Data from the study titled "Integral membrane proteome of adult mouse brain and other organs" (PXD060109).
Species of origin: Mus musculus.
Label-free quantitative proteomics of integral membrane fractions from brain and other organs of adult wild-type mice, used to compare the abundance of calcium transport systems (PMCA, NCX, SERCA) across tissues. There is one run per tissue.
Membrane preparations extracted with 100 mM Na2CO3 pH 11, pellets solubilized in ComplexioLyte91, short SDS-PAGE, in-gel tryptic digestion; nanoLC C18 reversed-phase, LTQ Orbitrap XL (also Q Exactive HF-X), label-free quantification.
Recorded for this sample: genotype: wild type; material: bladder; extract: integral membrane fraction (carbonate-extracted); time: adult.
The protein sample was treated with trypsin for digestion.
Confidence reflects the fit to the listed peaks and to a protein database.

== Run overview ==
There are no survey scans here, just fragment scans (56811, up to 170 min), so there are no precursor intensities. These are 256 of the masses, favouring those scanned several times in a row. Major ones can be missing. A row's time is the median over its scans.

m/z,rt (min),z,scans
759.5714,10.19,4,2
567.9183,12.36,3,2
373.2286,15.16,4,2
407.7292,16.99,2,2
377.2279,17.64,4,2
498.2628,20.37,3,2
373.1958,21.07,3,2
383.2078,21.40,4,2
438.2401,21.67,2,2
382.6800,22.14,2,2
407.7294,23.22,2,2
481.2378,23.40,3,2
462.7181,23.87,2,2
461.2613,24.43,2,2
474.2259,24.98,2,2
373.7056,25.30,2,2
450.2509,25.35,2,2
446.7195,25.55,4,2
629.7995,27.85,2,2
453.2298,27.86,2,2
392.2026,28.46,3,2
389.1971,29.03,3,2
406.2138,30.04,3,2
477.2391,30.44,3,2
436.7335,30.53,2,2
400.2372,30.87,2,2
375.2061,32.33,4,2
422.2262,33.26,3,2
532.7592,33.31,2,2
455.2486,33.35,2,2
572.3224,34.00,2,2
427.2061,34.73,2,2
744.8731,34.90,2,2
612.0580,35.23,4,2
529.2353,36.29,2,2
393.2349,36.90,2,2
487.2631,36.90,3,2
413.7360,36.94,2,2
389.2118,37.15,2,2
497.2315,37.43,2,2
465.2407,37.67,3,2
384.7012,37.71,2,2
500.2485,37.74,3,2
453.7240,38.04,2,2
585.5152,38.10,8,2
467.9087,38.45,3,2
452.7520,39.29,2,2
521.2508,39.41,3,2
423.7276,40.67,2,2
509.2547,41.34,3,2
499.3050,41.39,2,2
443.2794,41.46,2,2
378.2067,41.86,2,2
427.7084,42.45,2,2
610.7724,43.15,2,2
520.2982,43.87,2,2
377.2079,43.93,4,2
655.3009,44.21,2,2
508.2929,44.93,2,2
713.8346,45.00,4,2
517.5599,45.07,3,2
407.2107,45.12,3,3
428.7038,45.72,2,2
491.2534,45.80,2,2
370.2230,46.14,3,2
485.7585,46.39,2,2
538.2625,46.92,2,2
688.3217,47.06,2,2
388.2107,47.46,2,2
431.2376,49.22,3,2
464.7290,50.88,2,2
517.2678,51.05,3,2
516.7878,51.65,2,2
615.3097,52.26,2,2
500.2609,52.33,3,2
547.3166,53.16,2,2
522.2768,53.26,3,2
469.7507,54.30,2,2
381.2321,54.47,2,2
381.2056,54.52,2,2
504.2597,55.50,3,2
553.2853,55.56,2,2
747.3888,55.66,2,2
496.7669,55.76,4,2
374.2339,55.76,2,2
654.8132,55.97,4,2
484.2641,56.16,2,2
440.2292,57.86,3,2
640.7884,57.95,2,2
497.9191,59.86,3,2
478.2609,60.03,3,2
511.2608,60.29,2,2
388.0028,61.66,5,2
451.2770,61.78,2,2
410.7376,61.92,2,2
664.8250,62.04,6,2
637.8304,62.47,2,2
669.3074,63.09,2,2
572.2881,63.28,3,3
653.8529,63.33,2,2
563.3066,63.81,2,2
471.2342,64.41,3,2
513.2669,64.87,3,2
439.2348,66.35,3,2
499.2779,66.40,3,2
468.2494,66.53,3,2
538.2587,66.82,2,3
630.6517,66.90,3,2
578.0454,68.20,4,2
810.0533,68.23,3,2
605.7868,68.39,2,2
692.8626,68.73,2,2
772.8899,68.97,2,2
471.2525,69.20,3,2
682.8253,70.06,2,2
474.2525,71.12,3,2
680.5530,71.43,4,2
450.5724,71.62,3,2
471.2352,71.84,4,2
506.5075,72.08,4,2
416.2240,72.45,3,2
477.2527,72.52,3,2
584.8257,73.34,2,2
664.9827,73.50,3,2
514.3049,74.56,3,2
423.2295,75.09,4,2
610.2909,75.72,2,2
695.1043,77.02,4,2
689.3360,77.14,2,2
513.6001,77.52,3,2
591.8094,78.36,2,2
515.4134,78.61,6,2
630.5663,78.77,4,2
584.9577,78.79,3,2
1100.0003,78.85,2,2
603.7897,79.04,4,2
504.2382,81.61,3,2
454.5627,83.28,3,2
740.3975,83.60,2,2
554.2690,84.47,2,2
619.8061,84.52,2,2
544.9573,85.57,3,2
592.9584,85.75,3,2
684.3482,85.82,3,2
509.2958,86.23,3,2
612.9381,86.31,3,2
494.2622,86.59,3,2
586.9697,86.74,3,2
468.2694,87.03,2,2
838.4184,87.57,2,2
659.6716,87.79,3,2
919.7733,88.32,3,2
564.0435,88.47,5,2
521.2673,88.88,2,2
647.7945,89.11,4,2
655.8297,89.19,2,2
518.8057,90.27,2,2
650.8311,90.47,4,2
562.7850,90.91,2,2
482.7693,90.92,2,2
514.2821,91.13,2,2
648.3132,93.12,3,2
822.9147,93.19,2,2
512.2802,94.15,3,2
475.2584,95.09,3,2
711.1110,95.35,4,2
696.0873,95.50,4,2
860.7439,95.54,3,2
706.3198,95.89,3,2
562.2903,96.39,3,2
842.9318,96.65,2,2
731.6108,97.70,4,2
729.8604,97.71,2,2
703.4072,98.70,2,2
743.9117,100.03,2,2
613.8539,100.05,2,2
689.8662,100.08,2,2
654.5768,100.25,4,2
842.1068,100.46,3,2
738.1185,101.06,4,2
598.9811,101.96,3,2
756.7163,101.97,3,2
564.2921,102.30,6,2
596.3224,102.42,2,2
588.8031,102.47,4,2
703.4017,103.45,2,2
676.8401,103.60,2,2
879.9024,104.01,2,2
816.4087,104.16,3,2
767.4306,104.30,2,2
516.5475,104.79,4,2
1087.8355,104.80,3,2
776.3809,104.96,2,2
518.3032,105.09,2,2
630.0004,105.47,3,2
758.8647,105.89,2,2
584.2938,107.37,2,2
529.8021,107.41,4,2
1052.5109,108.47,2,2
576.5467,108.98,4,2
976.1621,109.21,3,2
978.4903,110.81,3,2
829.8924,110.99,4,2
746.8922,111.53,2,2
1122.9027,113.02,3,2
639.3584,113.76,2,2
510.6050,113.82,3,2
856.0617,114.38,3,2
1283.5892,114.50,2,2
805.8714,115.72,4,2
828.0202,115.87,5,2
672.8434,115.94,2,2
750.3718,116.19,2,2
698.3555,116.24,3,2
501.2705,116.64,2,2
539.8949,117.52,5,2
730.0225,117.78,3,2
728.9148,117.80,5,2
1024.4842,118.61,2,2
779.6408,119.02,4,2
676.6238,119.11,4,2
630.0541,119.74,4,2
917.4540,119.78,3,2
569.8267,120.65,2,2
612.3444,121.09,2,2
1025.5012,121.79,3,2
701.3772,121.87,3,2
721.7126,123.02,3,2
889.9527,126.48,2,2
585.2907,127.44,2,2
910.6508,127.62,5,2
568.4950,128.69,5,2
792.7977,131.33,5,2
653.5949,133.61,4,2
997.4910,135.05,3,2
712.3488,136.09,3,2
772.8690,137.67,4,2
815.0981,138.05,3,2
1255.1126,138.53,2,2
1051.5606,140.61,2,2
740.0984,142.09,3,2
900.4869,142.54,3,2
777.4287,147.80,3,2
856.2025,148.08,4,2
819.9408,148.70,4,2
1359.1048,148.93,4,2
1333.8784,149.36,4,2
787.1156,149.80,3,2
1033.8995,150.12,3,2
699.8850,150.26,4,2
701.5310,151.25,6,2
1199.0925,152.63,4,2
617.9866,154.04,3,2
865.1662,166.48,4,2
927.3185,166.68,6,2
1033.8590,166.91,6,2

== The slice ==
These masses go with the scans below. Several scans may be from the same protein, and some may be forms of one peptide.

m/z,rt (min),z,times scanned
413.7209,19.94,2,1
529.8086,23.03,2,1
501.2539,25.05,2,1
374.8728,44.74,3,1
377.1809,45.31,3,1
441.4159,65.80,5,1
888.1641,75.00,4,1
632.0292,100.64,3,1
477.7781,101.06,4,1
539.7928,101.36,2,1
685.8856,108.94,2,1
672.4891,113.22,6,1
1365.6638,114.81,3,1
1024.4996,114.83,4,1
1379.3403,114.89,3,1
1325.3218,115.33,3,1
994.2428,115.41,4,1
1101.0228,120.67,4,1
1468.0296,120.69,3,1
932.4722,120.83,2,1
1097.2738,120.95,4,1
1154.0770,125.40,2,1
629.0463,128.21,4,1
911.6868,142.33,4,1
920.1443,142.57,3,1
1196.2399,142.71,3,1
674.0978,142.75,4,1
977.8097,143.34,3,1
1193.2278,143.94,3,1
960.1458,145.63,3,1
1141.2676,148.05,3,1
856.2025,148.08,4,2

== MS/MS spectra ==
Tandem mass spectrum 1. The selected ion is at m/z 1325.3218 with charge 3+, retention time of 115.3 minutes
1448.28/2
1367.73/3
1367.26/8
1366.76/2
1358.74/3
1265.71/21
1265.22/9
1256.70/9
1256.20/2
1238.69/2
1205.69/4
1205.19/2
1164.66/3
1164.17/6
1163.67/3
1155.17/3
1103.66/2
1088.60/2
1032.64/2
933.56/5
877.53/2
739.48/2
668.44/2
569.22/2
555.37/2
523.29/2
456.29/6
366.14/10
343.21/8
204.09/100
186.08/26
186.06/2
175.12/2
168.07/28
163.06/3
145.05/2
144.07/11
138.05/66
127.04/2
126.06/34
Match: QLINALQINNTAVGHALVLPAR carrying about 1648 Da of N-glycan of unsettled composition
Reliability: fairly confident
Source protein: Collagen alpha-3(VI) chain (Col6a3, E9PWQ3)
Matched peaks:
m/z 138.05: HexNAc fragment oxonium
m/z 144.07: HexNAc fragment oxonium
m/z 168.07: HexNAc-2H2O oxonium
m/z 175.12: y1+
m/z 186.08: HexNAc-H2O oxonium
m/z 204.09: HexNAc oxonium
m/z 343.21: y3+
m/z 366.14: HexHexNAc oxonium
m/z 456.29: y4+
m/z 523.29: b5-NH3+
m/z 555.37: y5+
m/z 668.44: y6+
m/z 739.48: y7+
m/z 877.53: b8-NH3+
m/z 933.56: y9+
m/z 1032.64: y10+
m/z 1103.66: y11+
m/z 1163.67: Y0++
m/z 1164.17: Y0++ iso1
m/z 1205.69: b11-H2O+
m/z 1265.22: Y1++
m/z 1366.76: Y2++

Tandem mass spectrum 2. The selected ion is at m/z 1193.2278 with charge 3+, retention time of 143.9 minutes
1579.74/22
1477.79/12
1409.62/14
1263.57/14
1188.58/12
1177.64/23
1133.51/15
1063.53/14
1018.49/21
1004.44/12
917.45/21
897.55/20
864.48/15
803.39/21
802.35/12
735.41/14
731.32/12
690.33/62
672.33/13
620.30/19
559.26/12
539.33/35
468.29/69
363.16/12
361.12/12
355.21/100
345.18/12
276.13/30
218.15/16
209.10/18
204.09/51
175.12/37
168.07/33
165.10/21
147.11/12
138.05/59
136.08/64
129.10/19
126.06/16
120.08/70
Match: FQSSAVMALQEAC[Carbamidomethyl]EAYLVGLFEDTNLC[Trioxidation]AIHAK
Reliability: tentative
Source protein: Histone H3.1 (H3c1, P68433), if the peptide is right
Matched peaks:
m/z 120.08: F immonium
m/z 129.10: y1-H2O+
m/z 136.08: Y immonium
m/z 147.11: y1+
m/z 209.10: internal HA
m/z 218.15: y2+
m/z 276.13: b2+
m/z 345.18: internal SSAV
m/z 355.21: y3+
m/z 361.12: internal EAC[Carbamidomethyl]
m/z 363.16: b3+
m/z 468.29: y4+
m/z 539.33: y5+
m/z 620.30: b6+
m/z 690.33: y6+
m/z 917.45: y8+
m/z 1018.49: y9+
m/z 1063.53: b10+
m/z 1133.51: y10+
m/z 1409.62: y12+
m/z 1579.74: y14+

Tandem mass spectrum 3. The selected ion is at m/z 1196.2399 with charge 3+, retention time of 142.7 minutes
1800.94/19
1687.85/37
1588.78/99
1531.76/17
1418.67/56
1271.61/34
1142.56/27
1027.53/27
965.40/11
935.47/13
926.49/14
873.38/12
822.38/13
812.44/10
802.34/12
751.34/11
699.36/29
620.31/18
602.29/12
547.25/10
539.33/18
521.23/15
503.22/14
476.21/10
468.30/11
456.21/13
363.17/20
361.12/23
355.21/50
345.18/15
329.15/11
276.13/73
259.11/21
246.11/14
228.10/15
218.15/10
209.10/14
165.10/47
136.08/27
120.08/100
Match: FQSSAVMALQEAC[Carbamidomethyl]EAYLVGLFEDTNLC[Carbamidomethyl]AIHAK
Reliability: confident
Source protein: Histone H3.1 (H3c1, P68433)
Matched peaks:
m/z 120.08: F immonium
m/z 136.08: Y immonium
m/z 209.10: internal HA
m/z 218.15: y2+
m/z 228.10: internal SSA-H2O
m/z 246.11: internal SSA
m/z 259.11: b2-NH3+
m/z 276.13: b2+
m/z 329.15: internal QEA
m/z 355.21: y3+
m/z 361.12: internal EAC[Carbamidomethyl]
m/z 363.17: b3+
m/z 468.30: y4+
m/z 503.22: b5-H2O+
m/z 521.23: b5+
m/z 539.33: y5+
m/z 602.29: b6-H2O+
m/z 620.31: b6+
m/z 699.36: y6+
m/z 751.34: b7+
m/z 822.38: b8+
m/z 926.49: y8+
m/z 935.47: b9+
m/z 1027.53: y9+
m/z 1142.56: y10+
m/z 1271.61: y11+
m/z 1418.67: y12+
m/z 1531.76: y13+
m/z 1588.78: y14+
m/z 1687.85: y15+
m/z 1800.94: y16+

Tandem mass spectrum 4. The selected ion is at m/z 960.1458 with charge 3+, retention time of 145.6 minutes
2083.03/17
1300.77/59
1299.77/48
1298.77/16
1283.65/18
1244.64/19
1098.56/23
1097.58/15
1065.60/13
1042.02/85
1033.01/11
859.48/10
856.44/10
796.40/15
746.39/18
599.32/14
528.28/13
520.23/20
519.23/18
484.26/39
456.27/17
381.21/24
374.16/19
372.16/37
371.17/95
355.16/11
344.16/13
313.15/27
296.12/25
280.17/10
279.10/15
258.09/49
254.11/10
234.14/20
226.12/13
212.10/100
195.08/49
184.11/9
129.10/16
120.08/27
Match: NPTPC[Carbamidomethyl]IIPQEQENIFHTIFAFFSK
Reliability: confident
Source protein: Integrin alpha-9 (Itga9, B8JK39)
Matched peaks:
m/z 120.08: F immonium
m/z 129.10: y1-H2O+
m/z 184.11: a2+
m/z 195.08: b2-NH3+
m/z 212.10: b2+
m/z 226.12: internal PQ
m/z 234.14: y2+
m/z 258.09: internal PC[Carbamidomethyl]
m/z 296.12: b3-NH3+
m/z 313.15: b3+
m/z 355.16: internal PQE
m/z 371.17: internal PC[Carbamidomethyl]I
m/z 381.21: y3+
m/z 484.26: internal PC[Carbamidomethyl]II
m/z 528.28: y4+
m/z 599.32: y5+
m/z 746.39: y6+
m/z 796.40: b7+
m/z 856.44: y14-NH3++
m/z 859.48: y7+
m/z 1033.01: y17-H2O++
m/z 1042.02: y17++
m/z 1097.58: y9+
m/z 1098.56: y18++
m/z 1244.64: y10+
m/z 1283.65: y21++
m/z 2083.03: y17+

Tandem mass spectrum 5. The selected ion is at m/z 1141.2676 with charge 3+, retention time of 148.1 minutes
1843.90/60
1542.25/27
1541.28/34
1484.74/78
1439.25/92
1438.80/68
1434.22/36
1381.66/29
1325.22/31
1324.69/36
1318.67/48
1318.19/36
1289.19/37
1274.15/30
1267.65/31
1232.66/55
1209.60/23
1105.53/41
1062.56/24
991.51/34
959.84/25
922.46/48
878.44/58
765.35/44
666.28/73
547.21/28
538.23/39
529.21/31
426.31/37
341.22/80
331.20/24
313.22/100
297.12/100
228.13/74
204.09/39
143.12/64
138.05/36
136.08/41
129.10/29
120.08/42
Match: GLGILTTMTVLLHEVPHEVGDFAILVQSGC[Carbamidomethyl]SK
Reliability: fairly confident
Source protein: Zinc transporter SLC39A7 (Slc39a7, Q31125)
Matched peaks:
m/z 120.08: F immonium
m/z 129.10: y1-H2O+
m/z 143.12: a2+
m/z 228.13: b3+
m/z 313.22: a4+
m/z 341.22: b4+
m/z 538.23: y5+
m/z 666.28: y6+
m/z 765.35: y7+
m/z 878.44: y8+
m/z 922.46: y17++
m/z 991.51: y9+
m/z 1062.56: y10+
m/z 1209.60: y22-NH3++
m/z 1267.65: y23++
m/z 1318.19: y24++
m/z 1381.66: y13+
m/z 1434.22: y26++
m/z 1484.74: y27++
m/z 1541.28: y28++
m/z 1843.90: y17+

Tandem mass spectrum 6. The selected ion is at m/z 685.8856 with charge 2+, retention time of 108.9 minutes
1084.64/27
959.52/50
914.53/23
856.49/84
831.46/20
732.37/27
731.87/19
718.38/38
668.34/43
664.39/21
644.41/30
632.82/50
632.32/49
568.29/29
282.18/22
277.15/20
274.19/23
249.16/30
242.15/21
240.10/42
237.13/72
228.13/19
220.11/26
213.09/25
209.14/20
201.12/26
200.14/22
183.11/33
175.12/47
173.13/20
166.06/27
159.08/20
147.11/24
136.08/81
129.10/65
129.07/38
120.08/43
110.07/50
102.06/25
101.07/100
Match: SAQGIQELLNVAK
Reliability: fairly confident
Source protein: Ectonucleoside triphosphate diphosphohydrolase 6 (Entpd6, Q3U0P5)
Matched peaks:
m/z 101.07: Q immonium
m/z 102.06: E immonium
m/z 129.10: y1-H2O+
m/z 147.11: y1+
m/z 159.08: b2+
m/z 200.14: y2-H2O+
m/z 201.12: y2-NH3+
m/z 914.53: y8+
m/z 1084.64: y10+

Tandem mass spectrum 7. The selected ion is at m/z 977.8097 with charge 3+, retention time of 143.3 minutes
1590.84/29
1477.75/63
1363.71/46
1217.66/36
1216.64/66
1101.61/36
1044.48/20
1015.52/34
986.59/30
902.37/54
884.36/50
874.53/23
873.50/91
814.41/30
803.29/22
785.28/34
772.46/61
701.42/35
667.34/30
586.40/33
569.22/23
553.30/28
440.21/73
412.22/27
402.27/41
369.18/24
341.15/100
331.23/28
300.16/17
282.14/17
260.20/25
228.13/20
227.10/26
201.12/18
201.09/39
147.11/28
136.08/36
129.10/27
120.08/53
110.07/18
Match: EAVGDDESVPENVLNFDDLTADALAALK
Reliability: confident
Source protein: Serine--tRNA ligase, cytoplasmic (Sars1, P26638)
Matched peaks:
m/z 120.08: F immonium
m/z 129.10: y1-H2O+
m/z 147.11: y1+
m/z 201.09: b2+
m/z 227.10: internal PE
m/z 228.13: internal LN
m/z 260.20: y2+
m/z 282.14: b3-H2O+
m/z 300.16: b3+
m/z 331.23: y3+
m/z 341.15: internal PEN
m/z 402.27: y4+
m/z 440.21: internal VPEN
m/z 553.30: internal PENVL
m/z 569.22: b6-H2O+
m/z 586.40: y6+
m/z 667.34: internal PENVLN
m/z 701.42: y7+
m/z 772.46: y8+
m/z 873.50: y9+
m/z 884.36: b9-H2O+
m/z 902.37: b9+
m/z 986.59: y10+
m/z 1015.52: y19++
m/z 1101.61: y11+
m/z 1216.64: y12+
m/z 1363.71: y13+
m/z 1477.75: y14+
m/z 1590.84: y15+

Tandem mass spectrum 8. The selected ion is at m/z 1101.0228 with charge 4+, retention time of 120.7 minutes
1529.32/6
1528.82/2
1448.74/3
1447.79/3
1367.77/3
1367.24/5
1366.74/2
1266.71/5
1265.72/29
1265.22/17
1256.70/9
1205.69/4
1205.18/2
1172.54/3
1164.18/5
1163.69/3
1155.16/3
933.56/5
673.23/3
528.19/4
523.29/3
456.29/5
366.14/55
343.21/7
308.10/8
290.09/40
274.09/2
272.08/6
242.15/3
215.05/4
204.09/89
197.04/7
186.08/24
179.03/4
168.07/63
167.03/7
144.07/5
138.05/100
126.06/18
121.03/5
Match: no reliable match

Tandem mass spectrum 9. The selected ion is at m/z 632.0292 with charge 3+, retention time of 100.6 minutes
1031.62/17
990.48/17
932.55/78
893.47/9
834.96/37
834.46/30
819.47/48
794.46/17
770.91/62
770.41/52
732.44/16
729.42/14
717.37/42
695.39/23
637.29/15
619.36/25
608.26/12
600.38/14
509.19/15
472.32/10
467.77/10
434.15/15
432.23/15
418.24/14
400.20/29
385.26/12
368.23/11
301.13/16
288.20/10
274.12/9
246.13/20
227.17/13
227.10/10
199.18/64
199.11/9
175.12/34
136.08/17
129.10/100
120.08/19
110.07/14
Match: IIKPC[Carbamidomethyl]NHVLSLSFPIR
Reliability: confident
Source protein: Glutamate dehydrogenase 1, mitochondrial (Glud1, P26443)
Matched peaks:
m/z 110.07: H immonium
m/z 120.08: F immonium
m/z 175.12: y1+
m/z 199.18: a2+
m/z 227.17: b2+
m/z 288.20: y2+
m/z 368.23: y3-NH3+
m/z 385.26: y3+
m/z 432.23: b7++
m/z 509.19: internal PC[Carbamidomethyl]NH
m/z 608.26: internal PC[Carbamidomethyl]NHV
m/z 619.36: y5+
m/z 732.44: y6+
m/z 770.41: y13++
m/z 770.91: y13++ iso1
m/z 819.47: y7+
m/z 834.46: y14++
m/z 834.96: y14++ iso1
m/z 932.55: y8+
m/z 1031.62: y9+
Apparently also in the isolation window: YHVPVVVVPEGSTSDTQEQAILR/4 at m/z 631.83, with b2+ 301.13, b3+ 400.20, y4+ 472.32, y5+ 600.38, b6+ 695.39, y6+ 729.42, b7+ 794.46

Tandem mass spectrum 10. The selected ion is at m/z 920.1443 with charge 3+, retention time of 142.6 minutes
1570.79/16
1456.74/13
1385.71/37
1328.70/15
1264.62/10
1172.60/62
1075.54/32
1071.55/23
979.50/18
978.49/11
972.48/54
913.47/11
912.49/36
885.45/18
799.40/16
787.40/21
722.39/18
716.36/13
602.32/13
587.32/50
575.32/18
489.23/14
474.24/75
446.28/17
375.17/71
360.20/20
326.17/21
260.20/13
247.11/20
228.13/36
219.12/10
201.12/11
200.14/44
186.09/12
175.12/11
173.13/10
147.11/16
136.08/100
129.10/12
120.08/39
Match: NIM[Oxidation]VIPDLYLNAGGVTVSYFEWLK
Reliability: confident
Source protein: Glutamate dehydrogenase 1, mitochondrial (Glud1, P26443)
Matched peaks:
m/z 120.08: F immonium
m/z 129.10: y1-H2O+
m/z 136.08: Y immonium
m/z 147.11: y1+
m/z 173.13: internal VT-CO
m/z 186.09: internal NA
m/z 200.14: a2+
m/z 201.12: internal VT
m/z 219.12: internal M[Oxidation]V-CO
m/z 228.13: b2+
m/z 247.11: internal M[Oxidation]V
m/z 260.20: y2+
m/z 326.17: internal IPD
m/z 360.20: internal IM[Oxidation]V
m/z 375.17: b3+
m/z 446.28: y3+
m/z 474.24: b4+
m/z 489.23: internal PDLY
m/z 575.32: y4+
m/z 587.32: b5+
m/z 602.32: internal PDLYL
m/z 722.39: y5+
m/z 799.40: b7+
m/z 885.45: y6+
m/z 912.49: b8+
m/z 972.48: y7+
m/z 1071.55: y8+
m/z 1075.54: b9+
m/z 1172.60: y9+
m/z 1328.70: y11+
m/z 1385.71: y12+
m/z 1456.74: y13+
m/z 1570.79: y14+

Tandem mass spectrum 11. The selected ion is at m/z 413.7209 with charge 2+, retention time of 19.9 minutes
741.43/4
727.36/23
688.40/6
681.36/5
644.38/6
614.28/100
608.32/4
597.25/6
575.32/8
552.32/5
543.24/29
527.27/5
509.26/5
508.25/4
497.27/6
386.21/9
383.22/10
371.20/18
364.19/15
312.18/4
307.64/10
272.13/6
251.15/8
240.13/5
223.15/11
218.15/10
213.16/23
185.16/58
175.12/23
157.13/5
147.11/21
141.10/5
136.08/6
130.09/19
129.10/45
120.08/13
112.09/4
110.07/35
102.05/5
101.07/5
Match: VLAC[Carbamidomethyl]AHR
Reliability: confident
Source protein: Integrin alpha-9 (Itga9, B8JK39)
Matched peaks:
m/z 110.07: H immonium
m/z 112.09: R-NH3 immonium
m/z 175.12: y1+
m/z 185.16: a2+
m/z 213.16: b2+
m/z 272.13: y4++
m/z 307.64: y5++
m/z 312.18: y2+
m/z 364.19: y6++
m/z 383.22: y3+
m/z 543.24: y4+
m/z 597.25: y5-NH3+
m/z 614.28: y5+
m/z 727.36: y6+

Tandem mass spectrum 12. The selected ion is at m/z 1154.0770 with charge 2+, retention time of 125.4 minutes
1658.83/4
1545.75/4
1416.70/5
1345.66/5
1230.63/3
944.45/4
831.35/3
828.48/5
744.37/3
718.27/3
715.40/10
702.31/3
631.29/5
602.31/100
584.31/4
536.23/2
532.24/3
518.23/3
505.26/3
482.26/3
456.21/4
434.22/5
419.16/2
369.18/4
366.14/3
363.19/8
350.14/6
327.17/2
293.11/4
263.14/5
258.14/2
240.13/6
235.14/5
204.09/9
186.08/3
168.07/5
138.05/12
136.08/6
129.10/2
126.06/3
Match: VYEGSILEADC[Propionamide]DILIPAASEK
Reliability: leaning
Source protein: Glutamate dehydrogenase 1, mitochondrial (Glud1, P26443), if the peptide is right
Matched peaks:
m/z 129.10: y1-H2O+
m/z 136.08: Y immonium
m/z 235.14: a2+
m/z 240.13: internal PAA
m/z 258.14: y2-H2O+
m/z 263.14: b2+
m/z 293.11: internal YE
m/z 327.17: internal PAAS
m/z 350.14: internal YEG
m/z 363.19: y3+
m/z 434.22: y4+
m/z 456.21: internal PAASE
m/z 505.26: y5+
m/z 518.23: b5-H2O+
m/z 536.23: b5+
m/z 584.31: y6-H2O+
m/z 602.31: y6+
m/z 715.40: y7+
m/z 828.48: y8+
m/z 1230.63: y11+
m/z 1345.66: y12+
m/z 1416.70: y13+
m/z 1545.75: y14+
m/z 1658.83: y15+

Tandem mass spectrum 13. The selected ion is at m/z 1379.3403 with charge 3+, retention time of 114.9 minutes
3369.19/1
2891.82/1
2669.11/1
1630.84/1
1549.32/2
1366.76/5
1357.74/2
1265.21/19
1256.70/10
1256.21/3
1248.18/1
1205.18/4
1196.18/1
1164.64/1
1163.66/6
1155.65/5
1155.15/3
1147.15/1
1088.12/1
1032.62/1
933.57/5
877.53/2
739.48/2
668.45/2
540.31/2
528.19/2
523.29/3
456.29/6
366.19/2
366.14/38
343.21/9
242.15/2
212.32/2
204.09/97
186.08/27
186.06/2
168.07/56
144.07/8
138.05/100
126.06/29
Match: QLINALQINNTAVGHALVLPAR, glycosylated (about 1810 Da of glycan, composition uncertain)
Reliability: fairly confident
Source protein: Collagen alpha-3(VI) chain (Col6a3, E9PWQ3)
Matched peaks:
m/z 138.05: HexNAc fragment oxonium
m/z 144.07: HexNAc fragment oxonium
m/z 168.07: HexNAc-2H2O oxonium
m/z 186.08: HexNAc-H2O oxonium
m/z 204.09: HexNAc oxonium
m/z 242.15: b2+
m/z 343.21: y3+
m/z 366.14: HexHexNAc oxonium
m/z 456.29: y4+
m/z 523.29: b5-NH3+
m/z 528.19: Hex2HexNAc oxonium
m/z 540.31: b5+
m/z 668.45: y6+
m/z 739.48: y7+
m/z 877.53: b8-NH3+
m/z 933.57: y9+
m/z 1032.62: y10+
m/z 1163.66: Y0++
m/z 1265.21: Y1++
m/z 1366.76: Y2++

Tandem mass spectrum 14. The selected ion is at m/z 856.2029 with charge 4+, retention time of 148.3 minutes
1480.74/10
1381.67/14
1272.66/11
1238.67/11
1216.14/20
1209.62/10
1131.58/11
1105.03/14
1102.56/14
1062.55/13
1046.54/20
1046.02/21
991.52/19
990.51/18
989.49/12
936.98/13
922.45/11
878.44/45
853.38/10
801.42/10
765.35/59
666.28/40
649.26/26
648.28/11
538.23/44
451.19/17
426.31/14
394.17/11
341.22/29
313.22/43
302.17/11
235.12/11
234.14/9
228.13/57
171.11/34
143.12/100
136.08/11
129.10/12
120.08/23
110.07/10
The same neutral mass as scan 5, in a different charge state and at about the same time. Recurring here: scan 5's y5+, y6+, y7+, y8+, y9+, y10+, y13+ and y17++.
Match: GLGILTTMTVLLHEVPHEVGDFAILVQSGC[Carbamidomethyl]SK
Reliability: confident
Source protein: Zinc transporter SLC39A7 (Slc39a7, Q31125)
Matched peaks:
m/z 110.07: H immonium
m/z 120.08: F immonium
m/z 129.10: y1-H2O+
m/z 143.12: a2+
m/z 171.11: b2+
m/z 228.13: b3+
m/z 234.14: y2+
m/z 235.12: internal PH
m/z 313.22: a4+
m/z 341.22: b4+
m/z 394.17: y3+
m/z 451.19: y4+
m/z 538.23: y5+
m/z 648.28: y6-H2O+
m/z 649.26: y6-NH3+
m/z 666.28: y6+
m/z 765.35: y7+
m/z 878.44: y8+
m/z 922.45: y17++
m/z 991.52: y9+
m/z 1062.55: y10+
m/z 1105.03: y20++
m/z 1209.62: y11+
m/z 1216.14: b23++
m/z 1272.66: b24++
m/z 1381.67: y13+
m/z 1480.74: y14+

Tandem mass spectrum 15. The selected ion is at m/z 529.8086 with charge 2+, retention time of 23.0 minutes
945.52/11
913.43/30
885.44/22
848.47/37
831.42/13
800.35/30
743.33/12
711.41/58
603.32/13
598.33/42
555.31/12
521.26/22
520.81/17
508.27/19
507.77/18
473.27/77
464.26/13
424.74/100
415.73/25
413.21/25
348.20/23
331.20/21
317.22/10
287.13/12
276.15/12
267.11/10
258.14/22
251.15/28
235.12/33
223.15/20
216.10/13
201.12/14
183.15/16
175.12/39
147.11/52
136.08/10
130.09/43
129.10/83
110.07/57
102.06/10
Match: LPHLGKHEK
Reliability: confident
Source protein: Creatine kinase B-type (Ckb, Q04447)
Matched peaks:
m/z 102.06: E immonium
m/z 110.07: H immonium
m/z 129.10: y1-H2O+
m/z 130.09: y1-NH3+
m/z 147.11: y1+
m/z 183.15: a2+
m/z 223.15: internal HL-CO
m/z 235.12: internal PH
m/z 251.15: internal HL
m/z 258.14: y2-H2O+
m/z 267.11: internal HE
m/z 276.15: y2+
m/z 348.20: b3+
m/z 413.21: y3+
m/z 415.73: y7-H2O++
m/z 424.74: y7++
m/z 464.26: y8-H2O++
m/z 473.27: y8++
m/z 520.81: precursor-H2O++
m/z 598.33: y5+
m/z 711.41: y6+
m/z 848.47: y7+
m/z 945.52: y8+

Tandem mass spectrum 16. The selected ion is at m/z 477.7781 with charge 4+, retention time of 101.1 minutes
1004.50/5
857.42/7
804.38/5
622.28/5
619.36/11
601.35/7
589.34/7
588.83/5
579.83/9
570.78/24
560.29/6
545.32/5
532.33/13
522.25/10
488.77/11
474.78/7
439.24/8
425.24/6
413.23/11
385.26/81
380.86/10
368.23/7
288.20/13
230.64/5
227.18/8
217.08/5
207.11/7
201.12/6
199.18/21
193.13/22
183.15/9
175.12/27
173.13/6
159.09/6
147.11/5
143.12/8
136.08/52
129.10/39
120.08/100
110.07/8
Compared with scan 9, this peptide measures about 14.02 Da heavier. Shared peaks include that scan's b2+, y1+, y2+, y3+ and y5+. Moved by the same mass, divided by the ion's charge: scan 9's b7++ to 439.24.
Match: IIK[Methyl]PC[Carbamidomethyl]NHVLSLSFPIR
Reliability: fairly confident
Source protein: Glutamate dehydrogenase 1, mitochondrial (Glud1, P26443)
Matched peaks:
m/z 110.07: H immonium
m/z 120.08: F immonium
m/z 173.13: internal LS-CO
m/z 175.12: y1+
m/z 193.13: y3++
m/z 199.18: a2+
m/z 201.12: internal LS
m/z 227.18: b2+
m/z 288.20: y2+
m/z 368.23: y3-NH3+
m/z 385.26: y3+
m/z 439.24: b7++
m/z 488.77: b8++
m/z 532.33: y4+
m/z 545.32: b9++
m/z 579.83: b10-H2O++
m/z 588.83: b10++
m/z 601.35: y5-H2O+
m/z 619.36: y5+

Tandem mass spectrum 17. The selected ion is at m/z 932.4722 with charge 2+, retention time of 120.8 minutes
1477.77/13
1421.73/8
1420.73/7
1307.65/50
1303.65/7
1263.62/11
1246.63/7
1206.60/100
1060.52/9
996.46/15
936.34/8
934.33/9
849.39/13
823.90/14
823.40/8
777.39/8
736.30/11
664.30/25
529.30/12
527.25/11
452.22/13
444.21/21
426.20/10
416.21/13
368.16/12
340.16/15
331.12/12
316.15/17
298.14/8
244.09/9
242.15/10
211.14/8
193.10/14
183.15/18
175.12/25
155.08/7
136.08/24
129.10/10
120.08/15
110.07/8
Match: LSDAGITPLFLTSQ[Deamidated]EDR
Reliability: fairly confident
Source protein: Collagen alpha-3(VI) chain (Col6a3, E9PWQ3)
Matched peaks:
m/z 120.08: F immonium
m/z 175.12: y1+
m/z 183.15: internal PL-CO
m/z 211.14: internal PL
m/z 242.15: internal AGI
m/z 244.09: internal DAG
m/z 298.14: b3-H2O+
m/z 316.15: b3+
m/z 331.12: internal SDAG
m/z 416.21: a5+
m/z 426.20: b5-H2O+
m/z 444.21: b5+
m/z 823.40: y15-H2O++
m/z 823.90: y15-NH3++
m/z 849.39: y7+
m/z 996.46: y8+
m/z 1206.60: y10+
m/z 1307.65: y11+
m/z 1420.73: y12+
m/z 1421.73: y12+ iso1
m/z 1477.77: y13+

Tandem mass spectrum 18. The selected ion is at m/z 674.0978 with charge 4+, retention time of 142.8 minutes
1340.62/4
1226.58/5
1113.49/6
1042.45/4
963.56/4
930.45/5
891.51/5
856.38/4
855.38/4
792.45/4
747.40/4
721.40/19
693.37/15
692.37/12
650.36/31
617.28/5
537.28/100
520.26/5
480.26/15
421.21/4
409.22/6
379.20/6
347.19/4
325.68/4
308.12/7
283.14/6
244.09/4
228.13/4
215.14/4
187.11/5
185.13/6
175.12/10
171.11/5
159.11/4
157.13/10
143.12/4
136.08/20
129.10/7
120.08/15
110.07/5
Match: VSGYLNLAADLAHNFTDGLAIGASFR
Reliability: fairly confident
Source protein: Zinc transporter SLC39A7 (Slc39a7, Q31125)
Matched peaks:
m/z 110.07: H immonium
m/z 120.08: F immonium
m/z 136.08: Y immonium
m/z 143.12: internal GL-CO
m/z 157.13: internal LA-CO
m/z 159.11: a2+
m/z 171.11: internal GL
m/z 175.12: y1+
m/z 185.13: internal LA
m/z 187.11: b2+
m/z 228.13: internal LN
m/z 308.12: internal SGY
m/z 325.68: y6++
m/z 409.22: y3+
m/z 421.21: internal SGYL
m/z 480.26: y4+
m/z 537.28: y5+
m/z 617.28: b6-NH3+
m/z 650.36: y6+
m/z 721.40: y7+
m/z 747.40: b7+
m/z 891.51: y9+
m/z 930.45: b18++

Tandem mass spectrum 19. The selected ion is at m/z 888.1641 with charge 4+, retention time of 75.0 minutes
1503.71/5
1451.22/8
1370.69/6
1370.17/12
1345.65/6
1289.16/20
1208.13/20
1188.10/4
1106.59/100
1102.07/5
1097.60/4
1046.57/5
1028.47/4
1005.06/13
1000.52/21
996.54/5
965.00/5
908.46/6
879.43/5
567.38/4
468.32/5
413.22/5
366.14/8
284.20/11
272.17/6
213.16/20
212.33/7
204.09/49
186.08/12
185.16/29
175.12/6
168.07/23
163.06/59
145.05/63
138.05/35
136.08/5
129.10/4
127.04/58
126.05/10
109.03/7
Match: LVAIAVIDEKN[Glycan:HexNAc2Hex7]TSLEHTR
Reliability: fairly confident
Source protein: Protein disulfide-isomerase TMX3 (Tmx3, Q8BXZ1)
Matched peaks:
m/z 138.05: HexNAc fragment oxonium
m/z 168.07: HexNAc-2H2O oxonium
m/z 175.12: y1+
m/z 185.16: a2+
m/z 186.08: HexNAc-H2O oxonium
m/z 204.09: HexNAc oxonium
m/z 213.16: b2+
m/z 284.20: b3+
m/z 366.14: HexHexNAc oxonium
m/z 413.22: y3+
m/z 468.32: b5+
m/z 567.38: b6+
m/z 1005.06: Y0++
m/z 1106.59: Y1++
m/z 1208.13: Y2++
m/z 1289.16: Y3++
m/z 1451.22: Y5++

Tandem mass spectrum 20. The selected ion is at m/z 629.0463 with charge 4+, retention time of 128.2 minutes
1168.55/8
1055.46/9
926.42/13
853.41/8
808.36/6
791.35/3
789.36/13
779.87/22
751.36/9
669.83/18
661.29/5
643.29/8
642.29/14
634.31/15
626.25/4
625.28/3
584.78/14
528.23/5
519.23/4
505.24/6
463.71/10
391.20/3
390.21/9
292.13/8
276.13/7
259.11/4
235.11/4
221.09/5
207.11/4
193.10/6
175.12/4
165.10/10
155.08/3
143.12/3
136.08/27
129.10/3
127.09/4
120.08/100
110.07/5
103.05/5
Match: FQGPSGSFFGYAVLEHFHDNTR
Reliability: confident
Source protein: Integrin alpha-9 (Itga9, B8JK39)
Matched peaks:
m/z 110.07: H immonium
m/z 120.08: F immonium
m/z 127.09: internal GP-CO
m/z 136.08: Y immonium
m/z 155.08: internal GP
m/z 175.12: y1+
m/z 193.10: internal GY-CO
m/z 207.11: internal SF-CO
m/z 221.09: internal GY
m/z 235.11: internal SF
m/z 259.11: b2-NH3+
m/z 276.13: b2+
m/z 292.13: internal GSF
m/z 390.21: y3+
m/z 463.71: y7++
m/z 505.24: y4+
m/z 519.23: y8-H2O++
m/z 528.23: y8++
m/z 584.78: y9++
m/z 634.31: y10++
m/z 642.29: y5+
m/z 643.29: b7-H2O+
m/z 661.29: b7+
m/z 669.83: y11++
m/z 751.36: y12++
m/z 779.87: y13++
m/z 789.36: y6+
m/z 808.36: b8+
m/z 853.41: y14++
m/z 926.42: y7+
m/z 1055.46: y8+
m/z 1168.55: y9+

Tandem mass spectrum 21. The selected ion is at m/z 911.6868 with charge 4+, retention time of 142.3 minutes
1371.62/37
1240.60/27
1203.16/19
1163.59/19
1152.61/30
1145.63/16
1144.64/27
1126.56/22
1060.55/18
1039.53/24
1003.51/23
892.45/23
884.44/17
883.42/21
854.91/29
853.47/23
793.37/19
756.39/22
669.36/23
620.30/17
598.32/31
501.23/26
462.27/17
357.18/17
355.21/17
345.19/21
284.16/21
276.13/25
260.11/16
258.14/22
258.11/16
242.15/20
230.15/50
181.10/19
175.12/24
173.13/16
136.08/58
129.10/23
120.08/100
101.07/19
Match: unknown

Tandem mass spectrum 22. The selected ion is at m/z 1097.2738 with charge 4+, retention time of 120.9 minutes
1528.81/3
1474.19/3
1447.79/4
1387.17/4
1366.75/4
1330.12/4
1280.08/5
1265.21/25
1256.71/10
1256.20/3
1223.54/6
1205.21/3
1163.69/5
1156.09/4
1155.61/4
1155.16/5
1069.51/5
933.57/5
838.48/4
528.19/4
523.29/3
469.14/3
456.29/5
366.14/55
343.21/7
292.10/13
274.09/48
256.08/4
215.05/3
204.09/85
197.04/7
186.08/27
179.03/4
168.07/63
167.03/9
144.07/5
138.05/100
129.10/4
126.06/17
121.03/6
Match: unassigned

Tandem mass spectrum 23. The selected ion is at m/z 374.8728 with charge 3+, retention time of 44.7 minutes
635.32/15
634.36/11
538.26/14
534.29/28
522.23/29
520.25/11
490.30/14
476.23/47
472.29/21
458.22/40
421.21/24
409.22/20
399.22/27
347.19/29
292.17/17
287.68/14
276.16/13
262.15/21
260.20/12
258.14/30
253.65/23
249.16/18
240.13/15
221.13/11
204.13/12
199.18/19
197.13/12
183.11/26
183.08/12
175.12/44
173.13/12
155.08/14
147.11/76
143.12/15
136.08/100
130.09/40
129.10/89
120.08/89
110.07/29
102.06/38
Match: YKEIIEAEK
Reliability: confident
Source protein: Integrin alpha-9 (Itga9, B8JK39)
Matched peaks:
m/z 102.06: E immonium
m/z 129.10: y1-H2O+
m/z 130.09: y1-NH3+
m/z 136.08: Y immonium
m/z 147.11: y1+
m/z 258.14: y2-H2O+
m/z 276.16: y2+
m/z 292.17: b2+
m/z 347.19: y3+
m/z 421.21: b3+
m/z 458.22: y4-H2O+
m/z 476.23: y4+
m/z 534.29: b4+

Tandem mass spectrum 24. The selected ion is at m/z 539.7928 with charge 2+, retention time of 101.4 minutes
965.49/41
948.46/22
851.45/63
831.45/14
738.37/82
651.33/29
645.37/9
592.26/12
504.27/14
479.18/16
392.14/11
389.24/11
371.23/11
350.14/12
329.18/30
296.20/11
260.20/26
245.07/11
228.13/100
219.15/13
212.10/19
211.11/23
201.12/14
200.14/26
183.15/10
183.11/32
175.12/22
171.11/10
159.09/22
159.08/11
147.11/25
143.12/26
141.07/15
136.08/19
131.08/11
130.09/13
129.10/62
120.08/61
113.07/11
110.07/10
Match: INISFDELK
Reliability: confident
Source protein: GDP-Man:Man(3)GlcNAc(2)-PP-Dol alpha-1,2-mannosyltransferase (Alg11, Q3TZM9)
Matched peaks:
m/z 120.08: F immonium
m/z 129.10: y1-H2O+
m/z 130.09: y1-NH3+
m/z 147.11: y1+
m/z 183.11: internal IS-H2O
m/z 200.14: a2+
m/z 201.12: internal IS
m/z 211.11: b2-NH3+
m/z 228.13: b2+
m/z 245.07: internal DE
m/z 260.20: y2+
m/z 350.14: internal SFD
m/z 371.23: y3-H2O+
m/z 389.24: y3+
m/z 392.14: internal FDE
m/z 479.18: internal SFDE
m/z 504.27: y4+
m/z 651.33: y5+
m/z 738.37: y6+
m/z 851.45: y7+
m/z 948.46: y8-NH3+
m/z 965.49: y8+

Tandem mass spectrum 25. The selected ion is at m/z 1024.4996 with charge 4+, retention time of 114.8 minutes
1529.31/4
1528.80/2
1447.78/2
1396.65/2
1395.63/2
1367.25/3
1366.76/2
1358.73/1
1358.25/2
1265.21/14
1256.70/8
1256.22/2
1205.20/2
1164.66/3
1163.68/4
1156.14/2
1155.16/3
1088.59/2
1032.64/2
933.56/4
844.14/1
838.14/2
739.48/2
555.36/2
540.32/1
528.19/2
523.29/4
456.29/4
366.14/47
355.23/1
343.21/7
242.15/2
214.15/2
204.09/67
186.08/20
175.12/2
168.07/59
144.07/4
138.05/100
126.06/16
Match: QLINALQINNTAVGHALVLPAR, glycosylated (about 1769 Da of glycan, composition uncertain)
Reliability: fairly confident
Source protein: Collagen alpha-3(VI) chain (Col6a3, E9PWQ3)
Matched peaks:
m/z 138.05: HexNAc fragment oxonium
m/z 144.07: HexNAc fragment oxonium
m/z 168.07: HexNAc-2H2O oxonium
m/z 175.12: y1+
m/z 186.08: HexNAc-H2O oxonium
m/z 204.09: HexNAc oxonium
m/z 214.15: a2+
m/z 242.15: b2+
m/z 343.21: y3+
m/z 355.23: b3+
m/z 366.14: HexHexNAc oxonium
m/z 456.29: y4+
m/z 523.29: b5-NH3+
m/z 528.19: Hex2HexNAc oxonium
m/z 540.32: b5+
m/z 555.36: y5+
m/z 739.48: y7+
m/z 933.56: y9+
m/z 1032.64: y10+
m/z 1163.68: Y0++
m/z 1265.21: Y1++
m/z 1366.76: Y2++
m/z 1367.25: Y2++ iso1
m/z 1447.78: Y3++
m/z 1528.80: Y4++
m/z 1529.31: Y4++ iso1

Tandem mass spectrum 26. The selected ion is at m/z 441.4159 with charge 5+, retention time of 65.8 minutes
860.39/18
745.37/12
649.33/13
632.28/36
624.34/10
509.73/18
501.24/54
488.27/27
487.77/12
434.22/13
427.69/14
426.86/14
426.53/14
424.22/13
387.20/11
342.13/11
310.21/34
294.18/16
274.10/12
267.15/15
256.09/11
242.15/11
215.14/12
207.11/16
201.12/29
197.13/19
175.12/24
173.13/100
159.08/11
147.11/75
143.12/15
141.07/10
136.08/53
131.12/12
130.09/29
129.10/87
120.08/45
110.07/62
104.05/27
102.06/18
Match: LQLSHMDEVC[Carbamidomethyl]HHYVAHVK
Reliability: tentative
Source protein: Integrin alpha-9 (Itga9, B8JK39), if the peptide is right
Matched peaks:
m/z 102.06: E immonium
m/z 104.05: M immonium
m/z 110.07: H immonium
m/z 129.10: y1-H2O+
m/z 130.09: y1-NH3+
m/z 136.08: Y immonium
m/z 147.11: y1+
m/z 242.15: b2+

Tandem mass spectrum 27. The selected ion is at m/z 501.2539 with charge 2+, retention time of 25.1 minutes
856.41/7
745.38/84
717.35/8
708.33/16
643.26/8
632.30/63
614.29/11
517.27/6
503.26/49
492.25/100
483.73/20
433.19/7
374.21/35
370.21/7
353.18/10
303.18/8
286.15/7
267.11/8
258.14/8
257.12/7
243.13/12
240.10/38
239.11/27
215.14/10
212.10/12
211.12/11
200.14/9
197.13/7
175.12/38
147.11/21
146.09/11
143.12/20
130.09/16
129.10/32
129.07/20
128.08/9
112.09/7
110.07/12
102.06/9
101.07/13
Match: QQLEEAQR
Reliability: confident
Source protein: Collagen alpha-3(VI) chain (Col6a3, E9PWQ3)
Matched peaks:
m/z 101.07: a1+
m/z 102.06: E immonium
m/z 112.09: R-NH3 immonium
m/z 175.12: y1+
m/z 215.14: internal LE-CO
m/z 239.11: b2-H2O+
m/z 240.10: b2-NH3+
m/z 243.13: internal LE
m/z 257.12: b2+
m/z 286.15: y2-NH3+
m/z 303.18: y2+
m/z 353.18: b3-NH3+
m/z 370.21: b3+
m/z 374.21: y3+
m/z 492.25: precursor-H2O++
m/z 503.26: y4+
m/z 614.29: y5-H2O+
m/z 632.30: y5+
m/z 745.38: y6+
m/z 856.41: y7-NH3+

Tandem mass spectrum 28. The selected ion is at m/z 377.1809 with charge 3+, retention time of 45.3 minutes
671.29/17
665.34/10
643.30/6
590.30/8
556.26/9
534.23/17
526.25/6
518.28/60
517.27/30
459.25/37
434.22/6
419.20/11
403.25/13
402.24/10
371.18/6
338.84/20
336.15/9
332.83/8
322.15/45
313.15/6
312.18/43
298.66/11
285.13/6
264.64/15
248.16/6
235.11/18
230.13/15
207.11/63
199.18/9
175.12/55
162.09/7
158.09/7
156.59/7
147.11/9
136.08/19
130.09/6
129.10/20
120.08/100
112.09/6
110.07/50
Match: DFRDHFHR
Reliability: confident
Source protein: Protein disulfide-isomerase TMX3 (Tmx3, Q8BXZ1)
Matched peaks:
m/z 110.07: H immonium
m/z 112.09: R-NH3 immonium
m/z 120.08: F immonium
m/z 156.59: y2++
m/z 158.09: y1-NH3+
m/z 175.12: y1+
m/z 230.13: y3++
m/z 235.11: a2+
m/z 285.13: internal HF
m/z 298.66: y4++
m/z 312.18: y2+
m/z 336.15: b5++
m/z 338.84: y7+++
m/z 371.18: precursor-H2O+++
m/z 419.20: b3+
m/z 434.22: y6++
m/z 459.25: y3+
m/z 534.23: b4+
m/z 556.26: internal FRDH
m/z 643.30: a5+
m/z 671.29: b5+

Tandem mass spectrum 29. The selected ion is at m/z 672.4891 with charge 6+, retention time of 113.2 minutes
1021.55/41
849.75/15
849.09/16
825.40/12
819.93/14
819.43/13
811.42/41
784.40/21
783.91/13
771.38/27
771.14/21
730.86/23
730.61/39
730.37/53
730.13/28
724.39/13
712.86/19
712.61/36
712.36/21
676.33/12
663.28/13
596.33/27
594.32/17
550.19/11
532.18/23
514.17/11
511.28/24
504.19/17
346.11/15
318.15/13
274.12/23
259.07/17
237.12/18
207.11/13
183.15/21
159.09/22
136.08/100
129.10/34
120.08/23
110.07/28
Match: EM[Oxidation]SWIADTYASTIGHYDINAHAC[Carbamidomethyl]VTGKPISQGGIHGR
Reliability: fairly confident
Source protein: Glutamate dehydrogenase 1, mitochondrial (Glud1, P26443)
Matched peaks:
m/z 110.07: H immonium
m/z 136.08: Y immonium
m/z 159.09: W immonium
m/z 259.07: b2-H2O+
m/z 274.12: internal SW
m/z 346.11: b3-H2O+
m/z 511.28: y10++
m/z 532.18: b4-H2O+
m/z 550.19: b4+
m/z 596.33: y6+
m/z 663.28: b5+
m/z 724.39: y7+
m/z 783.91: y15++
m/z 784.40: y22+++
m/z 811.42: y8+
m/z 819.43: y16++
m/z 819.93: y16++ iso1
m/z 849.09: y24+++
m/z 1021.55: y10+

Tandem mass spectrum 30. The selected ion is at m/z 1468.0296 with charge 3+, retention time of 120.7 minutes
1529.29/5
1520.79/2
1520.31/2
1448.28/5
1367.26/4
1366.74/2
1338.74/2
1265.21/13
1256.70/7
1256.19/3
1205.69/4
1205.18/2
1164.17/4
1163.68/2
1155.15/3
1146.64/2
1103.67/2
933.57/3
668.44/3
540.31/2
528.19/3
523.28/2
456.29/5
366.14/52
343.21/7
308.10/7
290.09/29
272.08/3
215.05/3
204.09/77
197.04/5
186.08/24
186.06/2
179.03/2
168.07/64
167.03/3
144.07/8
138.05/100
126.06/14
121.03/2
Match: QLINALQIN[Glycan:HexNAc4Hex4NeuGc2]NTAVGHALVLPAR picked at isotope +1
Reliability: fairly confident
Source protein: Collagen alpha-3(VI) chain (Col6a3, E9PWQ3)
Matched peaks:
m/z 138.05: HexNAc fragment oxonium
m/z 144.07: HexNAc fragment oxonium
m/z 168.07: HexNAc-2H2O oxonium
m/z 186.08: HexNAc-H2O oxonium
m/z 204.09: HexNAc oxonium
m/z 290.09: NeuGc-H2O oxonium
m/z 308.10: NeuGc oxonium
m/z 343.21: y3+
m/z 366.14: HexHexNAc oxonium
m/z 456.29: y4+
m/z 523.28: b5-NH3+
m/z 528.19: Hex2HexNAc oxonium
m/z 540.31: b5+
m/z 668.44: y6+
m/z 933.57: y9+
m/z 1103.67: y11+
m/z 1163.68: Y0++
m/z 1205.69: b11-H2O+
m/z 1265.21: Y1++
m/z 1366.74: Y2++

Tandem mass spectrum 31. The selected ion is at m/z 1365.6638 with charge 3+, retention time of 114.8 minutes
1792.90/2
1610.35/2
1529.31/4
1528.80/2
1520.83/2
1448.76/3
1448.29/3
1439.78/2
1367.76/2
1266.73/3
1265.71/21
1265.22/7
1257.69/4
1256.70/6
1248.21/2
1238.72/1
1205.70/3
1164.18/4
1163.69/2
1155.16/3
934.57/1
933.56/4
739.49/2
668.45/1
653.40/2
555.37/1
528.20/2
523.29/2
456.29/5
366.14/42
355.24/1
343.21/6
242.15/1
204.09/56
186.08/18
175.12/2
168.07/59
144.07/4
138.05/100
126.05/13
Match: QLINALQINNTAVGHALVLPAR plus an N-glycan near 1769 Da; its composition is open
Reliability: fairly confident
Source protein: Collagen alpha-3(VI) chain (Col6a3, E9PWQ3)
Matched peaks:
m/z 138.05: HexNAc fragment oxonium
m/z 144.07: HexNAc fragment oxonium
m/z 168.07: HexNAc-2H2O oxonium
m/z 175.12: y1+
m/z 186.08: HexNAc-H2O oxonium
m/z 204.09: HexNAc oxonium
m/z 242.15: b2+
m/z 343.21: y3+
m/z 355.24: b3+
m/z 366.14: HexHexNAc oxonium
m/z 456.29: y4+
m/z 523.29: b5-NH3+
m/z 528.20: Hex2HexNAc oxonium
m/z 555.37: y5+
m/z 653.40: b6+
m/z 668.45: y6+
m/z 739.49: y7+
m/z 933.56: y9+
m/z 1163.69: Y0++
m/z 1265.22: Y1++
m/z 1439.78: Y2+Fuc++
m/z 1528.80: Y4++
m/z 1529.31: Y4++ iso1

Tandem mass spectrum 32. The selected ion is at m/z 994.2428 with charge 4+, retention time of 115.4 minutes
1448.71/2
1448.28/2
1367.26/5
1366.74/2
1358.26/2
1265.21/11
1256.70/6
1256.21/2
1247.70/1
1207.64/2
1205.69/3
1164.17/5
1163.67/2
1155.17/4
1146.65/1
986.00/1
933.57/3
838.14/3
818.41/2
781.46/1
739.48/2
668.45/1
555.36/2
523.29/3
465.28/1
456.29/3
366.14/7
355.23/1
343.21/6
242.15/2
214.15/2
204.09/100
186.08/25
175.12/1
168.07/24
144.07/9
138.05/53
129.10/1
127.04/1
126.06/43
Match: QLINALQINNTAVGHALVLPAR carrying about 1648 Da of N-glycan of unsettled composition
Reliability: fairly confident
Source protein: Collagen alpha-3(VI) chain (Col6a3, E9PWQ3)
Matched peaks:
m/z 138.05: HexNAc fragment oxonium
m/z 144.07: HexNAc fragment oxonium
m/z 168.07: HexNAc-2H2O oxonium
m/z 175.12: y1+
m/z 186.08: HexNAc-H2O oxonium
m/z 204.09: HexNAc oxonium
m/z 214.15: a2+
m/z 242.15: b2+
m/z 343.21: y3+
m/z 355.23: b3+
m/z 366.14: HexHexNAc oxonium
m/z 456.29: y4+
m/z 523.29: b5-NH3+
m/z 555.36: y5+
m/z 668.45: y6+
m/z 739.48: y7+
m/z 781.46: b7+
m/z 933.57: y9+
m/z 1163.67: Y0++
m/z 1164.17: Y0++ iso1
m/z 1265.21: Y1++
m/z 1366.74: Y2++
m/z 1367.26: Y2++ iso1

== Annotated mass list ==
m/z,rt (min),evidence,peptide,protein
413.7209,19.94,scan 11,VLAC[Carbamidomethyl]AHR,Itga9
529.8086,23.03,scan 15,LPHLGKHEK,Ckb
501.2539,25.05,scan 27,QQLEEAQR,Col6a3
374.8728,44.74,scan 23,YKEIIEAEK,Itga9
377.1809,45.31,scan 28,DFRDHFHR,Tmx3
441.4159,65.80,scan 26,LQLSHMDEVC[Carbamidomethyl]HHYVAHVK (uncertain),"Itga9, if the peptide is right"
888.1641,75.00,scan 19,LVAIAVIDEKN[Glycan:HexNAc2Hex7]TSLEHTR,Tmx3
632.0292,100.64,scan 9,IIKPC[Carbamidomethyl]NHVLSLSFPIR,Glud1
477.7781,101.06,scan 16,IIK[Methyl]PC[Carbamidomethyl]NHVLSLSFPIR,Glud1
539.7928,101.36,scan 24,INISFDELK,Alg11
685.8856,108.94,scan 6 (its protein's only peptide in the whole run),SAQGIQELLNVAK,Entpd6 (rests on one peptide)
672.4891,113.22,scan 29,EM[Oxidation]SWIADTYASTIGHYDINAHAC[Carbamidomethyl]VTGKPISQGGIHGR,Glud1
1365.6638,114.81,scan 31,"QLINALQINNTAVGHALVLPAR, glycosylated (about 1769 Da of glycan, composition uncertain)",Col6a3
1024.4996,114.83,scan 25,QLINALQINNTAVGHALVLPAR carrying about 1769 Da of N-glycan of unsettled composition,Col6a3
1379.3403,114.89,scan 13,"QLINALQINNTAVGHALVLPAR with an N-glycan of about 1810 Da, composition not settled",Col6a3
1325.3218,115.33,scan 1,QLINALQINNTAVGHALVLPAR carrying about 1648 Da of N-glycan of unsettled composition,Col6a3
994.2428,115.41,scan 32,QLINALQINNTAVGHALVLPAR carrying about 1648 Da of N-glycan of unsettled composition,Col6a3
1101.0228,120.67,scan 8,not assigned,-
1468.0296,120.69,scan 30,QLINALQIN[Glycan:HexNAc4Hex4NeuGc2]NTAVGHALVLPAR picked at isotope +1,Col6a3
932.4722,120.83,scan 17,LSDAGITPLFLTSQ[Deamidated]EDR,Col6a3
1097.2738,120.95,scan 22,not assigned,-
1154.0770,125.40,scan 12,VYEGSILEADC[Propionamide]DILIPAASEK (uncertain),"Glud1, if the peptide is right"
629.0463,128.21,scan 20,FQGPSGSFFGYAVLEHFHDNTR,Itga9
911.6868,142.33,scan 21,not assigned,-
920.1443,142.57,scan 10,NIM[Oxidation]VIPDLYLNAGGVTVSYFEWLK,Glud1
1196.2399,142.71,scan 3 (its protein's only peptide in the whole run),FQSSAVMALQEAC[Carbamidomethyl]EAYLVGLFEDTNLC[Carbamidomethyl]AIHAK,H3c1 (rests on one peptide)
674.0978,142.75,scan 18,VSGYLNLAADLAHNFTDGLAIGASFR,Slc39a7
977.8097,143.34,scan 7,EAVGDDESVPENVLNFDDLTADALAALK,Sars1
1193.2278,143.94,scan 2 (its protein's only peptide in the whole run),FQSSAVMALQEAC[Carbamidomethyl]EAYLVGLFEDTNLC[Trioxidation]AIHAK (only a guess),"H3c1, if the peptide is right (rests on one peptide)"
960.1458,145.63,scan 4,NPTPC[Carbamidomethyl]IIPQEQENIFHTIFAFFSK,Itga9
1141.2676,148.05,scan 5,GLGILTTMTVLLHEVPHEVGDFAILVQSGC[Carbamidomethyl]SK,Slc39a7
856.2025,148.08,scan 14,GLGILTTMTVLLHEVPHEVGDFAILVQSGC[Carbamidomethyl]SK,Slc39a7

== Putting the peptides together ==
- Scans 1, 13, 17, 25, 27, 30, 31 and 32: 3 peptides of Collagen alpha-3(VI) chain (Col6a3, E9PWQ3). These scans cover residues 2530-2568 and 2747-2754 of its 3284 residues.
- Scans 4, 11, 20 and 23: 4 peptides of Integrin alpha-9 (Itga9, B8JK39). These scans cover residues 41-62, 140-146, 861-884 and 1012-1020 of its 1036 residues. Scan 26 may belong here too.
- Scans 5, 14 and 18: 2 peptides of Zinc transporter SLC39A7 (Slc39a7, Q31125). These scans cover residues 324-349 and 353-384 of its 476 residues.
- Scans 9, 10, 16 and 29: 3 peptides of Glutamate dehydrogenase 1, mitochondrial (Glud1, P26443). These scans cover residues 108-123, 232-268 and 421-444 of its 558 residues. Scan 12 may belong here too.
- Scans 19 and 28: 2 peptides of Protein disulfide-isomerase TMX3 (Tmx3, Q8BXZ1). These scans cover residues 251-268 and 279-286 of its 456 residues.